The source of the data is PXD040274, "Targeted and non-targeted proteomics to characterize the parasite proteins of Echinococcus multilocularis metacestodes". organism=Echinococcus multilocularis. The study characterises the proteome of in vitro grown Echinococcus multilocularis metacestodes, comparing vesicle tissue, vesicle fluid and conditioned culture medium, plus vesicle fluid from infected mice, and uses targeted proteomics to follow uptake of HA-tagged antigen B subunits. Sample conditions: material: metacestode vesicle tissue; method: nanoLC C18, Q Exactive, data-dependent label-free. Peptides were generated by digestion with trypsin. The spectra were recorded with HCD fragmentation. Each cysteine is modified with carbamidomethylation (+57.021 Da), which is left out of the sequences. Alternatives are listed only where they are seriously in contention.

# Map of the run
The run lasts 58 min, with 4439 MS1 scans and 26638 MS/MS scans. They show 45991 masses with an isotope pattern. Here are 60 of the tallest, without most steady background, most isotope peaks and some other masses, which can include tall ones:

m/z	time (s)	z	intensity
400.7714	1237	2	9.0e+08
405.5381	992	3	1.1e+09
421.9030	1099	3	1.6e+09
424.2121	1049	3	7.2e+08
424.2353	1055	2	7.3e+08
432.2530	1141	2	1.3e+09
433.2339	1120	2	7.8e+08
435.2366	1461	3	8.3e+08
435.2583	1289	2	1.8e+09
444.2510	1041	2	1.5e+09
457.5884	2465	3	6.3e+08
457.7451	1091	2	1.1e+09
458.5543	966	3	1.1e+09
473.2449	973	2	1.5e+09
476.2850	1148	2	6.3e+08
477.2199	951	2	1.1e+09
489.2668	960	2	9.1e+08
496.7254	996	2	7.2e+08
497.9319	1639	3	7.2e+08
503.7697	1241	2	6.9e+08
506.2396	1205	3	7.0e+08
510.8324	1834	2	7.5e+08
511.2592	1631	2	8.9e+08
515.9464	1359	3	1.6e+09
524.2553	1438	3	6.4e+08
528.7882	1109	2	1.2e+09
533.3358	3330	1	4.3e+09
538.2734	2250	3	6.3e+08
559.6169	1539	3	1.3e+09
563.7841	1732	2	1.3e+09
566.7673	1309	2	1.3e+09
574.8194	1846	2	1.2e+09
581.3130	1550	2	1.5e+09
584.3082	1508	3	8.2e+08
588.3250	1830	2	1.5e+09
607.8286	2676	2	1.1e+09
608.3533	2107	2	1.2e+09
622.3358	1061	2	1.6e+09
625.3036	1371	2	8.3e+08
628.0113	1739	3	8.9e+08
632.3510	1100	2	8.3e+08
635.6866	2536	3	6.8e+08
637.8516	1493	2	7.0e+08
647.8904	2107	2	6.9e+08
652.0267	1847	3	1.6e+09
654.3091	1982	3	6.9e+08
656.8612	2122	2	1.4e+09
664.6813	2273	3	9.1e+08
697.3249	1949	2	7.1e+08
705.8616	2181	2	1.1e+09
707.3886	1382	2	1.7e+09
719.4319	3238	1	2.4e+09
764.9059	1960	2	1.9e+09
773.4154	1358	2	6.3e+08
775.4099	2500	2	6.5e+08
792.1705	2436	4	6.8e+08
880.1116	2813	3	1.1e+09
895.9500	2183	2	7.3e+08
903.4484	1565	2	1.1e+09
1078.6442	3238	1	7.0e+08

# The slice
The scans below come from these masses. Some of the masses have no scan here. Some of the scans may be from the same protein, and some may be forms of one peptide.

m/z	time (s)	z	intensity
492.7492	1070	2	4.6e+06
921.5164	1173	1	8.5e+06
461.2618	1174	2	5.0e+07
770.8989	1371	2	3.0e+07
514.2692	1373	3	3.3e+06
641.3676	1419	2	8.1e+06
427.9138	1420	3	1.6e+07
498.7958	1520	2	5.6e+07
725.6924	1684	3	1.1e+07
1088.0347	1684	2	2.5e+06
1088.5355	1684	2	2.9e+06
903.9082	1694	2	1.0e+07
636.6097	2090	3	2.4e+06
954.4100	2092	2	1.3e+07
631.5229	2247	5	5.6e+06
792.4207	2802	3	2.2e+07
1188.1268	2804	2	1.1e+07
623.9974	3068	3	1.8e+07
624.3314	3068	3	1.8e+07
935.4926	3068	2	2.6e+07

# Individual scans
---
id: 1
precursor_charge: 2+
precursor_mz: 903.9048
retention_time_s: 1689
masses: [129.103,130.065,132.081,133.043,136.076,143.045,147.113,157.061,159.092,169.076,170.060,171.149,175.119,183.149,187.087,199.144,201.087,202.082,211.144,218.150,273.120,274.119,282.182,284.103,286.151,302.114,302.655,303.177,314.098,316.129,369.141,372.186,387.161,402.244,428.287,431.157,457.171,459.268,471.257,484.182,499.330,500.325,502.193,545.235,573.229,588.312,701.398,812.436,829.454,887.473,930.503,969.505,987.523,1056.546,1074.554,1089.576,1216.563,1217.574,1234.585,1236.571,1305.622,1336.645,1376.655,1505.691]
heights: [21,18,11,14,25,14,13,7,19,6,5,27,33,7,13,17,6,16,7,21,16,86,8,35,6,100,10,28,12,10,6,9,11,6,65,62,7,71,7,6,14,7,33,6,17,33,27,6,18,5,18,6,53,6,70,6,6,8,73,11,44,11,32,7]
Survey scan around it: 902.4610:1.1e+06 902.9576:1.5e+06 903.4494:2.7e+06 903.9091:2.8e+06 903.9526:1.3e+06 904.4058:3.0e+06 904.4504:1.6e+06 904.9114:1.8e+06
Suggested sequence: DWEAACSGTQLEGVQR
ID confidence: 0.99
Alternative assignments: none found
From: Epimerase family protein sdr39u1 (EmuJ_000708500, A0A068Y435)
Peak annotations: imm. C(cam) = 133.04, imm. W = 159.09, y_1 = 175.12, EA internal = 201.09, a_2 = 274.12, b_2-H2O = 284.10, y_2-NH3 = 286.15, b_2 = 302.11, y_2 = 303.18, WE internal = 316.13, y_3 = 402.24, b_3 = 431.16, y_4 = 459.27, b_4-H2O = 484.18, b_4 = 502.19, a_5 = 545.24, b_5 = 573.23, y_5 = 588.31, y_6 = 701.40, y_7 = 829.45, y_8 = 930.50, y_9-H2O = 969.51, y_9 = 987.52, y_10-H2O = 1056.55, y_10 = 1074.55, y_11 = 1234.59, y_12 = 1305.62, y_13 = 1376.66, y_14 = 1505.69

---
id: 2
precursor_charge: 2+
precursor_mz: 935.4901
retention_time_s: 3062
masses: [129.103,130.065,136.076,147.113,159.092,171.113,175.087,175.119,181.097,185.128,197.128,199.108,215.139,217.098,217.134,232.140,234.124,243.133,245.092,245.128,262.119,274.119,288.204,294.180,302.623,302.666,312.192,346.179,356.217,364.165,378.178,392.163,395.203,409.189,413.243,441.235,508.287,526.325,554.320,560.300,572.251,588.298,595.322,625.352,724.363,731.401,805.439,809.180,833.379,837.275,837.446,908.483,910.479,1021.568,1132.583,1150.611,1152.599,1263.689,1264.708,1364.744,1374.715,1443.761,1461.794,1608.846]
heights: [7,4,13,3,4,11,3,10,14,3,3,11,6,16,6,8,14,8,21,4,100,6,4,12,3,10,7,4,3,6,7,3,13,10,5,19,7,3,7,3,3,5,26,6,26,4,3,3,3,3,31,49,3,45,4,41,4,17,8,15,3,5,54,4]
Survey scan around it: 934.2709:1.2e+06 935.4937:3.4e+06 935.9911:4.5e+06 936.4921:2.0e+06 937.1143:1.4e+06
Suggested sequence: FNFPTLELALESIYGR
ID confidence: 0.99
Alternative assignments: none found
From: Epimerase family protein sdr39u1 (EmuJ_000708500, A0A068Y435)
Peak annotations: imm. Y = 136.08, PT-CO internal = 171.11, y_1 = 175.12, PT-H2O internal = 181.10, LA internal = 185.13, TL-H2O internal = 197.13, PT internal = 199.11, TL internal = 215.14, FP-CO internal = 217.13, y_2 = 232.14, a_2 = 234.12, LE internal = 243.13, b_2-NH3 = 245.09, FP internal = 245.13, b_2 = 262.12, PTL-H2O internal = 294.18, PTL internal = 312.19, FPT internal = 346.18, LEL internal = 356.22, y_3-NH3 = 378.18, b_3-NH3 = 392.16, y_3 = 395.20, b_3 = 409.19, PTLE internal = 441.24, y_4 = 508.29, PTLEL internal = 554.32, y_5 = 595.32, PTLELA internal = 625.35, y_6 = 724.36, y_13^2 = 731.40, y_7 = 837.45, y_8 = 908.48, y_9 = 1021.57, y_10 = 1150.61, y_11 = 1263.69, y_12 = 1364.74, y_13 = 1461.79

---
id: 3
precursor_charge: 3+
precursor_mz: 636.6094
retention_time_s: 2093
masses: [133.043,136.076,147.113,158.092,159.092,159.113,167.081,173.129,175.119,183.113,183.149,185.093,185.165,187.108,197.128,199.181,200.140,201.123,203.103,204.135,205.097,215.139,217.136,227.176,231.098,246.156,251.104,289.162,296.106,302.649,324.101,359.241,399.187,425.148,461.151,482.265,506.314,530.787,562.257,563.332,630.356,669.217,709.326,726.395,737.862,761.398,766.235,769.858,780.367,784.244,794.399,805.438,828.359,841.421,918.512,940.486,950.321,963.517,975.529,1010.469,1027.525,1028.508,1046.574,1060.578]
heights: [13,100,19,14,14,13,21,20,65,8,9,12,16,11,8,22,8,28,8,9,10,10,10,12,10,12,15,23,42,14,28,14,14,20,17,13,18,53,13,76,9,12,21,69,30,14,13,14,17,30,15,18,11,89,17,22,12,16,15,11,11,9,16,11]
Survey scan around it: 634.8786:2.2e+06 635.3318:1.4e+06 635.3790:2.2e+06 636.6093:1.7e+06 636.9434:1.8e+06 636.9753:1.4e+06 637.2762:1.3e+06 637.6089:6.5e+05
Suggested sequence: CYTEDDPSVDYGFLAR
ID confidence: 0.99
Alternative assignments: none found
From: Epimerase family protein sdr39u1 (EmuJ_000708500, A0A068Y435)
Peak annotations: a_1 = 133.04, imm. Y = 136.08, y_1-NH3 = 158.09, SV-CO internal = 159.11, PS-H2O internal = 167.08, y_1 = 175.12, PS internal = 185.09, SV internal = 187.11, TE-CO internal = 203.10, GF internal = 205.10, TE internal = 231.10, y_2 = 246.16, a_2 = 296.11, b_2 = 324.10, y_3 = 359.24, DPSV internal = 399.19, b_3 = 425.15, TEDD internal = 461.15, y_4 = 506.31, y_5 = 563.33, b_5 = 669.22, y_6 = 726.40, b_6-H2O = 766.24, b_6 = 784.24, y_7 = 841.42, y_8 = 940.49, b_8-H2O = 950.32, y_9 = 1027.53

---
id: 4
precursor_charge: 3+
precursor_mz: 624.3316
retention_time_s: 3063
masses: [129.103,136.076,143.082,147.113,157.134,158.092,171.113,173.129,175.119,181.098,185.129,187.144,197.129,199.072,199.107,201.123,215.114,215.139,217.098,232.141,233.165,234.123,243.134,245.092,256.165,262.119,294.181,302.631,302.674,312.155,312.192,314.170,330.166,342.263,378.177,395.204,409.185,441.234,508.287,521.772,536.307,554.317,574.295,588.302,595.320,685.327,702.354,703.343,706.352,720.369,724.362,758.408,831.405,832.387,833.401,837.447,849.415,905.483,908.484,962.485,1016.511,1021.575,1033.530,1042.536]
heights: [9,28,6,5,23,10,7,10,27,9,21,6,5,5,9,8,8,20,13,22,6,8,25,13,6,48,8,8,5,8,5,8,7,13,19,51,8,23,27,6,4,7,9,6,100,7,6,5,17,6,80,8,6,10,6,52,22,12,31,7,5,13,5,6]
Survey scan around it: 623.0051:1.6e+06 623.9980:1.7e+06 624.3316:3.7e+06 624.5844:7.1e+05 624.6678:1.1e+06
Suggested sequence: FNFPTLELALESIYGR selected as M+1
ID confidence: 0.99
Alternative assignments: none found
From: Epimerase family protein sdr39u1 (EmuJ_000708500, A0A068Y435)
Peak annotations: imm. Y = 136.08, LA-CO internal = 157.13, y_1-NH3 = 158.09, PT-CO internal = 171.11, SI-CO internal = 173.13, y_1 = 175.12, PT-H2O internal = 181.10, LA internal = 185.13, TL-CO internal = 187.14, TL-H2O internal = 197.13, PT internal = 199.11, SI internal = 201.12, y_2-NH3 = 215.11, TL internal = 215.14, y_2 = 232.14, a_2 = 234.12, LE internal = 243.13, b_2-NH3 = 245.09, b_2 = 262.12, PTL-H2O internal = 294.18, LES-H2O internal = 312.16, PTL internal = 312.19, ELA internal = 314.17, LES internal = 330.17, y_3-NH3 = 378.18, y_3 = 395.20, b_3 = 409.19, PTLE internal = 441.23, y_4 = 508.29, PTLEL internal = 554.32, y_5 = 595.32, b_6-NH3 = 703.34, y_6-H2O = 706.35, b_6 = 720.37, y_6 = 724.36, b_7-H2O = 831.41, b_7-NH3 = 832.39, y_7 = 837.45, b_7 = 849.42, y_8 = 908.48, b_9-NH3 = 1016.51, y_9 = 1021.58, b_9 = 1033.53

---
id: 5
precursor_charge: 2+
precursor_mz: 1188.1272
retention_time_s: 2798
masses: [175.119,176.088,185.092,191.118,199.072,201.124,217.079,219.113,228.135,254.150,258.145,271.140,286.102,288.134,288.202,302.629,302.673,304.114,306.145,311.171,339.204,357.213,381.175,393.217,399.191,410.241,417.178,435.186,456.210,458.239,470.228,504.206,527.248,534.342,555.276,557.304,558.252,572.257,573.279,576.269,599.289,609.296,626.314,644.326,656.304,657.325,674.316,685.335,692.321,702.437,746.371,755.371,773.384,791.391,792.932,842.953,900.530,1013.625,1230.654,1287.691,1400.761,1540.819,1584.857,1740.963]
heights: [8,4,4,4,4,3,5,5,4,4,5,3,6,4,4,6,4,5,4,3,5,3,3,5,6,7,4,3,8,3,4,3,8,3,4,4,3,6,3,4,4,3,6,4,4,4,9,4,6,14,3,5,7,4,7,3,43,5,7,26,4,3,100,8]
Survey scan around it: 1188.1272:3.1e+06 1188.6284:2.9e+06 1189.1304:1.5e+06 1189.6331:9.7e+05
Suggested sequence: AFSESLGVPSIGGCIPTPAFVIR
ID confidence: 0.99
Alternative assignments: none found
From: Epimerase family protein sdr39u1 (EmuJ_000708500, A0A068Y435)
Peak annotations: y_1 = 175.12, PS internal = 185.09, a_2 = 191.12, SL internal = 201.12, b_2 = 219.11, IGG internal = 228.14, GVP internal = 254.15, SLG internal = 258.15, SES-H2O internal = 286.10, b_3-H2O = 288.13, y_2 = 288.20, SES internal = 304.11, b_3 = 306.15, SLGV internal = 357.21, b_4-H2O = 417.18, b_4 = 435.19, b_5-H2O = 504.21, y_4 = 534.34, b_7-H2O = 674.32, b_7 = 692.32, y_6 = 702.44, b_8-H2O = 773.38, b_8 = 791.39, y_15^2 = 792.93, y_8 = 900.53, y_9 = 1013.63, y_11 = 1230.65, y_12 = 1287.69, y_13 = 1400.76, y_15 = 1584.86, y_17 = 1740.96

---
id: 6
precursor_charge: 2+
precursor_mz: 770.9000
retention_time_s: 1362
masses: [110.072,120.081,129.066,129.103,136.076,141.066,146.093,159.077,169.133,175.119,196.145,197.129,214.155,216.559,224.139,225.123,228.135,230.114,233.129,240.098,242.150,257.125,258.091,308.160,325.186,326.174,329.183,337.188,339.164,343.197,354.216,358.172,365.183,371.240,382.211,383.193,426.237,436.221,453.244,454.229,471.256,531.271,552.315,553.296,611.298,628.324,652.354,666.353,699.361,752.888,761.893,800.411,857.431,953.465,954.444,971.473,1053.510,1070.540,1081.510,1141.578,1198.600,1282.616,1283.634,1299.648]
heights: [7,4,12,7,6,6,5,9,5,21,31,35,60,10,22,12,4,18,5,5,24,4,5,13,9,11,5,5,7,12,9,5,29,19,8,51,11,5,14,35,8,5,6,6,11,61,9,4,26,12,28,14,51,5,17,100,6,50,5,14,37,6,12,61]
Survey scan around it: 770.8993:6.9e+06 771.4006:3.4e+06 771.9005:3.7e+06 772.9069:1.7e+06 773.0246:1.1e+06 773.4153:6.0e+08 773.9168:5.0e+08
Suggested sequence: QLTGAVNGTAPCPVR
ID confidence: 0.99
Alternative assignments: none found
From: Epimerase family protein sdr39u1 (EmuJ_000708500, A0A068Y435)
Peak annotations: GA internal = 129.07, TG-H2O internal = 141.07, TG internal = 159.08, PV-CO internal = 169.13, y_1 = 175.12, PV internal = 197.13, a_2 = 214.16, b_2-H2O = 224.14, b_2-NH3 = 225.12, GAV internal = 228.14, TGA internal = 230.11, b_2 = 242.15, PC internal = 258.09, b_3-H2O = 325.19, b_3-NH3 = 326.17, TGAV internal = 329.18, b_3 = 343.20, y_3-NH3 = 354.22, y_3 = 371.24, b_4-H2O = 382.21, b_4-NH3 = 383.19, b_5-H2O = 453.24, b_5-NH3 = 454.23, b_5 = 471.26, y_4 = 531.27, b_6-H2O = 552.32, b_6-NH3 = 553.30, y_5-NH3 = 611.30, y_5 = 628.32, b_7-H2O = 666.35, y_6 = 699.36, precursor-H2O^2 = 761.89, y_7 = 800.41, y_8 = 857.43, y_9-H2O = 953.47, y_9-NH3 = 954.44, y_9 = 971.47, y_10-NH3 = 1053.51, y_10 = 1070.54, y_11 = 1141.58, y_12 = 1198.60, y_13-NH3 = 1282.62, y_13 = 1299.65

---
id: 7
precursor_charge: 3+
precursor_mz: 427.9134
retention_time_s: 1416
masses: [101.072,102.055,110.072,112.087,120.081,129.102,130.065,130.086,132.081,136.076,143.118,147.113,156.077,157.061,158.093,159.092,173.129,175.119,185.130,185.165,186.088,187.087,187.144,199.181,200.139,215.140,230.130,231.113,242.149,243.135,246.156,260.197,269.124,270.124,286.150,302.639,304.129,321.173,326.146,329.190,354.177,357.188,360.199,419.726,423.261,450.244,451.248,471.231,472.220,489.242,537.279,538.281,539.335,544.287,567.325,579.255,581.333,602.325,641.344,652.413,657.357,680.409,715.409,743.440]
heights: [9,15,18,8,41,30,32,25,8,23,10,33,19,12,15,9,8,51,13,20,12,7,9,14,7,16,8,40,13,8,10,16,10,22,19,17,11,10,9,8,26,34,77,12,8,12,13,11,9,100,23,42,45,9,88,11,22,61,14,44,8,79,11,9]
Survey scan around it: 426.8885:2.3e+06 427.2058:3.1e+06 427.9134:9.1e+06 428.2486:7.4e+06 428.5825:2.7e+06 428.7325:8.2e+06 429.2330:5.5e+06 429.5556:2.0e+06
Suggested sequence: ERAPLLLEGQR
ID confidence: 0.99
Alternative assignments: none found
From: Epimerase family protein sdr39u1 (EmuJ_000708500, A0A068Y435)
Peak annotations: imm. Q = 101.07, a_1 = 102.06, imm. R-NH3 = 112.09, y_1-NH3 = 158.09, y_1 = 175.12, GQ internal = 186.09, LE-CO internal = 215.14, LE internal = 243.14, b_2-NH3 = 269.12, b_2 = 286.15, a_3 = 329.19, b_3 = 357.19, y_3 = 360.20, y_4-H2O = 471.23, y_4-NH3 = 472.22, y_4 = 489.24, b_5 = 567.33, y_5 = 602.33, a_6 = 652.41, b_6 = 680.41, y_6 = 715.41

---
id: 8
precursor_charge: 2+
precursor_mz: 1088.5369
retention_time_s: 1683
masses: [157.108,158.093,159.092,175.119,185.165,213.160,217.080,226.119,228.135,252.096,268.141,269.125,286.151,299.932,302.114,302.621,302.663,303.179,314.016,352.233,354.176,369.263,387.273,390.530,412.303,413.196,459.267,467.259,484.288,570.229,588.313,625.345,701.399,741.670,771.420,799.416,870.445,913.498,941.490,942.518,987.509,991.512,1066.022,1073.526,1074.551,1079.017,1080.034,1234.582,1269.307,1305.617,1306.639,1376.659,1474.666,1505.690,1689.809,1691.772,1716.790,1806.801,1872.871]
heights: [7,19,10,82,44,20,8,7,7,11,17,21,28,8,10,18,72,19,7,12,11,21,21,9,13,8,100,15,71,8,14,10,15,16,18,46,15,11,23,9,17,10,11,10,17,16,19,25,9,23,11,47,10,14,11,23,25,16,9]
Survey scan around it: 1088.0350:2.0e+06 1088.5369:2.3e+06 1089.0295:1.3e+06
Suggested sequence: LVRDWEAACSGTQLEGVQR selected as M+1
ID confidence: 0.99
Alternative assignments: none found
From: Epimerase family protein sdr39u1 (EmuJ_000708500, A0A068Y435)
Peak annotations: y_1-H2O = 157.11, y_1-NH3 = 158.09, imm. W = 159.09, y_1 = 175.12, a_2 = 185.17, b_2 = 213.16, VQ internal = 228.14, y_2-NH3 = 286.15, DW internal = 302.11, y_2 = 303.18, b_3-NH3 = 352.23, b_3 = 369.26, y_4 = 459.27, b_4-NH3 = 467.26, b_4 = 484.29, y_5 = 588.31, y_6 = 701.40, b_6 = 799.42, b_7 = 870.45, b_8 = 941.49, y_9 = 987.51, y_10 = 1074.55, precursor-H2O^2 = 1079.02, y_11 = 1234.58, y_12 = 1305.62, y_13 = 1376.66, b_13 = 1474.67, y_14 = 1505.69, y_15 = 1691.77, b_15 = 1716.79, y_16 = 1806.80, b_17 = 1872.87

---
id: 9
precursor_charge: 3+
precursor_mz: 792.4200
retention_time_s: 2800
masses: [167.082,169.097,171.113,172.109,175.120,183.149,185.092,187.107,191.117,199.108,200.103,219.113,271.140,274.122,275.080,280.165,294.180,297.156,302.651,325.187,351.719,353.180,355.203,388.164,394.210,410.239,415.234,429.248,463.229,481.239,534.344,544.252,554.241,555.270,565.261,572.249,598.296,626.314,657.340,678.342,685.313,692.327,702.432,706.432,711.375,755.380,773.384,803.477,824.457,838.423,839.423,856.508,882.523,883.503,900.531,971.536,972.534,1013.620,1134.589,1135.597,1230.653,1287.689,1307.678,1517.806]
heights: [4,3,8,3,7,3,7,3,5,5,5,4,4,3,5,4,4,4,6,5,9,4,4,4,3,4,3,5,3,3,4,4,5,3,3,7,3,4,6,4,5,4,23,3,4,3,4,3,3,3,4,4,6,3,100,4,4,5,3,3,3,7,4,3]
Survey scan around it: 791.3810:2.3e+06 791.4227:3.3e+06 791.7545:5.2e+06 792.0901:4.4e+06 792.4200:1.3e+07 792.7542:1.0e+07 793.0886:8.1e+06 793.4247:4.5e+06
Same neutral mass as scan 5, at another charge and at about the same time. Shared peaks include that scan's b_7, y_1, y_4, y_6, y_8, y_9, y_11 and y_12.
Suggested sequence: AFSESLGVPSIGGCIPTPAFVIR
ID confidence: 0.90
Alternative assignments: none found
From: Epimerase family protein sdr39u1 (EmuJ_000708500, A0A068Y435)
Peak annotations: PS-H2O internal = 167.08, PA internal = 169.10, LG internal = 171.11, y_1 = 175.12, PS internal = 185.09, a_2 = 191.12, PT internal = 199.11, b_2 = 219.11, CI internal = 274.12, GGC internal = 275.08, y_6^2 = 351.72, IGGC internal = 388.16, PAFV internal = 415.23, y_4 = 534.34, PSIGGC internal = 572.25, b_7 = 692.33, y_6 = 702.43, b_8-H2O = 773.38, y_7 = 803.48, y_8-H2O = 882.52, y_8-NH3 = 883.50, y_8 = 900.53, y_9 = 1013.62, y_11 = 1230.65, y_12 = 1287.69
Apparently also in the isolation window: QAAVLCVNPLTAYFILNEHAK, 3+, precursor 791.42. Ions: b_2 = 200.10, b_3 = 271.14, y_5 = 598.30, y_6 = 711.38, y_8 = 971.54, y_9 = 1134.59

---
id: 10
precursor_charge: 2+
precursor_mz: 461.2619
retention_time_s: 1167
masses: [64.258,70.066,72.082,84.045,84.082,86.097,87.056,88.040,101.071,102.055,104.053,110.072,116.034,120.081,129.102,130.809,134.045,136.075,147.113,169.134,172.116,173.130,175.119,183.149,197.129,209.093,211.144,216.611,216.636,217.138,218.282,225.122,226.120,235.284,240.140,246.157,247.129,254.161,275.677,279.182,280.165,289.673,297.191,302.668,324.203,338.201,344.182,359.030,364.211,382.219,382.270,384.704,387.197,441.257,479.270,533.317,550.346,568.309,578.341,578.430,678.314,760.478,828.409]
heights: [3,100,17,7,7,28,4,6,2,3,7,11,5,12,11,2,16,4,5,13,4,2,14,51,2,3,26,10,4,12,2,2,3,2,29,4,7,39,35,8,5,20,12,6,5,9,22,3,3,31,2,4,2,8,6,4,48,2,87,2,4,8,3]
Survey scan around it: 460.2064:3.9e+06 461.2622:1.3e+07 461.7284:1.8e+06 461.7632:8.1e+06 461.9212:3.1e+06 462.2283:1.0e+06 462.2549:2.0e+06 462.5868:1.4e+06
Suggested sequence: RPQPVPID
ID confidence: 0.99
Alternative assignments: none found
From: Epimerase family protein sdr39u1 (EmuJ_000708500, A0A068Y435)
Peak annotations: imm. P = 70.07, imm. V = 72.08, imm. Q-NH3 = 84.05, imm. L/I = 86.10, imm. D = 88.04, imm. Q = 101.07, y_1-H2O = 116.03, y_1 = 134.05, PV-CO internal = 169.13, PI-CO internal = 183.15, PV internal = 197.13, PI internal = 211.14, PQ internal = 226.12, b_4^2 = 240.14, y_2 = 247.13, b_2 = 254.16, b_5^2 = 289.67, b_6^2 = 338.20, y_3 = 344.18, b_3-H2O = 364.21, b_3 = 382.22, b_4 = 479.27, a_5 = 550.35, b_5 = 578.34

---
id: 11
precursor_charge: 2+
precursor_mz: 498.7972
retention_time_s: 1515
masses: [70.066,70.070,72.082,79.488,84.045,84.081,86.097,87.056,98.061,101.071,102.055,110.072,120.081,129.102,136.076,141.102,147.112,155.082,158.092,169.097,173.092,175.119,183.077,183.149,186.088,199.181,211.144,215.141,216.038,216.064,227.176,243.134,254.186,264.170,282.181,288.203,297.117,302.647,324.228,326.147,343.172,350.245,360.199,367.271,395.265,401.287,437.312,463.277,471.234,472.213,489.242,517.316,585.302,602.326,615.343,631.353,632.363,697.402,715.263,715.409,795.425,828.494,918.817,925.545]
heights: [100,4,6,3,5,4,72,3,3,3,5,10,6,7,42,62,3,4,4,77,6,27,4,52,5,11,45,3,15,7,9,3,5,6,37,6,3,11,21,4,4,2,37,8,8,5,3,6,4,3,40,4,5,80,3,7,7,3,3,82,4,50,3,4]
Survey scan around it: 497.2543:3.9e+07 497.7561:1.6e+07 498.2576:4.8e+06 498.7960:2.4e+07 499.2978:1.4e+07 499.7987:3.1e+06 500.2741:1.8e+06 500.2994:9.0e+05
Relative to scan 7, this peptide measures about 285.14 Da lighter. Shared peaks include scan 7's y_1, y_3, y_4, y_5 and y_6. Shifted by that mass: that scan's b_5 to 282.18 (b_3 here), b_6 to 395.27 (b_4 here).
Suggested sequence: APLLLEGQR
ID confidence: 0.99
Alternative assignments: none found
From: Epimerase family protein sdr39u1 (EmuJ_000708500, A0A068Y435)
Peak annotations: imm. P = 70.07, imm. E-H2O = 84.05, imm. L/I = 86.10, imm. Q = 101.07, imm. E = 102.06, a_2 = 141.10, y_1-NH3 = 158.09, b_2 = 169.10, y_1 = 175.12, PL-CO internal = 183.15, GQ internal = 186.09, LL-CO internal = 199.18, PL internal = 211.14, LE-CO internal = 215.14, LL internal = 227.18, LE internal = 243.13, a_3 = 254.19, b_3-H2O = 264.17, b_3 = 282.18, PLL internal = 324.23, y_3-NH3 = 343.17, y_3 = 360.20, a_4 = 367.27, b_4 = 395.27, PLLL internal = 437.31, y_8^2 = 463.28, y_4-H2O = 471.23, y_4-NH3 = 472.21, y_4 = 489.24, y_5-NH3 = 585.30, y_5 = 602.33, y_6-H2O = 697.40, y_6 = 715.41, y_7 = 828.49, y_8 = 925.55

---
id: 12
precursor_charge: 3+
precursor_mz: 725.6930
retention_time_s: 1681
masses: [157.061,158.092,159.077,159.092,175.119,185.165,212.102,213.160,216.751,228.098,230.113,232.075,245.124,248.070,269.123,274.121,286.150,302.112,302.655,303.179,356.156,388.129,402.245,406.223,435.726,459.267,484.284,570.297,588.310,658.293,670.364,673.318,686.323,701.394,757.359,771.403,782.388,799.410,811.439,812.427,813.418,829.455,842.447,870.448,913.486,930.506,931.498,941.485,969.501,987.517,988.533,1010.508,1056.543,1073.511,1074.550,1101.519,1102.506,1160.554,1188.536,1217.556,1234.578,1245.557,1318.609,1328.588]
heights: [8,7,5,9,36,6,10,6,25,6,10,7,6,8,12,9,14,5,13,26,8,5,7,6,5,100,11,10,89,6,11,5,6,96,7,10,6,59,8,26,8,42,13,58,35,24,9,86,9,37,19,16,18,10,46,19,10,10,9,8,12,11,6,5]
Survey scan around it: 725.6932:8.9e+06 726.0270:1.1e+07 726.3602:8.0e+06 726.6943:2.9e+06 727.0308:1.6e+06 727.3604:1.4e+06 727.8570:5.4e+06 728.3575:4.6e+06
Relative to scan 1, the neutral mass is about 368.26 Da heavier. The peaks in common include that scan's y_4, y_5, y_6, y_7, y_8, y_9, y_10 and y_11. Moved by the same mass: that scan's b_2 to 670.36 (b_5 here), b_3 to 799.41 (b_6 here), b_4 to 870.45 (b_7 here), b_5 to 941.49 (b_8 here).
Suggested sequence: LVRDWEAACSGTQLEGVQR
ID confidence: 0.99
Alternative assignments: none found
From: Epimerase family protein sdr39u1 (EmuJ_000708500, A0A068Y435)
Peak annotations: y_1-NH3 = 158.09, GT internal = 159.08, imm. W = 159.09, y_1 = 175.12, a_2 = 185.17, TQ-H2O internal = 212.10, b_2 = 213.16, TQ internal = 230.11, AC internal = 232.08, CS internal = 248.07, DW-CO internal = 274.12, y_2-NH3 = 286.15, DW internal = 302.11, y_2 = 303.18, y_3 = 402.25, y_7-H2O^2 = 406.22, b_7^2 = 435.73, y_4 = 459.27, b_4 = 484.28, y_5-H2O = 570.30, y_5 = 588.31, b_5 = 670.36, y_6 = 701.39, b_6-NH3 = 782.39, b_6 = 799.41, y_7-H2O = 811.44, y_7-NH3 = 812.43, y_7 = 829.46, a_7 = 842.45, b_7 = 870.45, y_8-NH3 = 913.49, y_8 = 930.51, b_8 = 941.49, y_9-H2O = 969.50, y_9 = 987.52, y_10-H2O = 1056.54, y_10 = 1074.55, b_9 = 1101.52, a_10 = 1160.55, b_10 = 1188.54, y_11-NH3 = 1217.56, y_11 = 1234.58, b_11 = 1245.56, b_12-H2O = 1328.59

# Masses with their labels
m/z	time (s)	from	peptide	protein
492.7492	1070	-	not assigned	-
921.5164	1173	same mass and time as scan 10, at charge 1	RPQPVPID	Epimerase family protein sdr39u1 (A0A068Y435)
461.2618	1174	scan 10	RPQPVPID	Epimerase family protein sdr39u1 (A0A068Y435)
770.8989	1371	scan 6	QLTGAVNGTAPCPVR	Epimerase family protein sdr39u1 (A0A068Y435)
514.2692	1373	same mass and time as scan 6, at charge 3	QLTGAVNGTAPCPVR	Epimerase family protein sdr39u1 (A0A068Y435)
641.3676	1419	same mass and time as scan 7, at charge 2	ERAPLLLEGQR	Epimerase family protein sdr39u1 (A0A068Y435)
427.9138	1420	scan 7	ERAPLLLEGQR	Epimerase family protein sdr39u1 (A0A068Y435)
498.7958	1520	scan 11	APLLLEGQR	Epimerase family protein sdr39u1 (A0A068Y435)
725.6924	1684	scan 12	LVRDWEAACSGTQLEGVQR	Epimerase family protein sdr39u1 (A0A068Y435)
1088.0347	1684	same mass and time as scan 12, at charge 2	LVRDWEAACSGTQLEGVQR	Epimerase family protein sdr39u1 (A0A068Y435)
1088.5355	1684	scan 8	LVRDWEAACSGTQLEGVQR selected as M+1	Epimerase family protein sdr39u1 (A0A068Y435)
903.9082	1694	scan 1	DWEAACSGTQLEGVQR	Epimerase family protein sdr39u1 (A0A068Y435)
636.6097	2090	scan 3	CYTEDDPSVDYGFLAR	Epimerase family protein sdr39u1 (A0A068Y435)
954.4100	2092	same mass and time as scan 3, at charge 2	CYTEDDPSVDYGFLAR	Epimerase family protein sdr39u1 (A0A068Y435)
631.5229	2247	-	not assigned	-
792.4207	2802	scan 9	AFSESLGVPSIGGCIPTPAFVIR	Epimerase family protein sdr39u1 (A0A068Y435)
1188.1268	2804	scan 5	AFSESLGVPSIGGCIPTPAFVIR	Epimerase family protein sdr39u1 (A0A068Y435)
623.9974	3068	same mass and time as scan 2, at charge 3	FNFPTLELALESIYGR	Epimerase family protein sdr39u1 (A0A068Y435)
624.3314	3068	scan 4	FNFPTLELALESIYGR selected as M+1	Epimerase family protein sdr39u1 (A0A068Y435)
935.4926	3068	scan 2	FNFPTLELALESIYGR	Epimerase family protein sdr39u1 (A0A068Y435)

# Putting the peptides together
- Scans 1, 2, 3, 4, 5, 6, 7, 8, 9, 10, 11 and 12: 9 peptides of Epimerase family protein sdr39u1 (EmuJ_000708500, A0A068Y435). These scans cover residues 184-218, 279-293, 300-322, 328-338 and 351-374 of its 374 residues.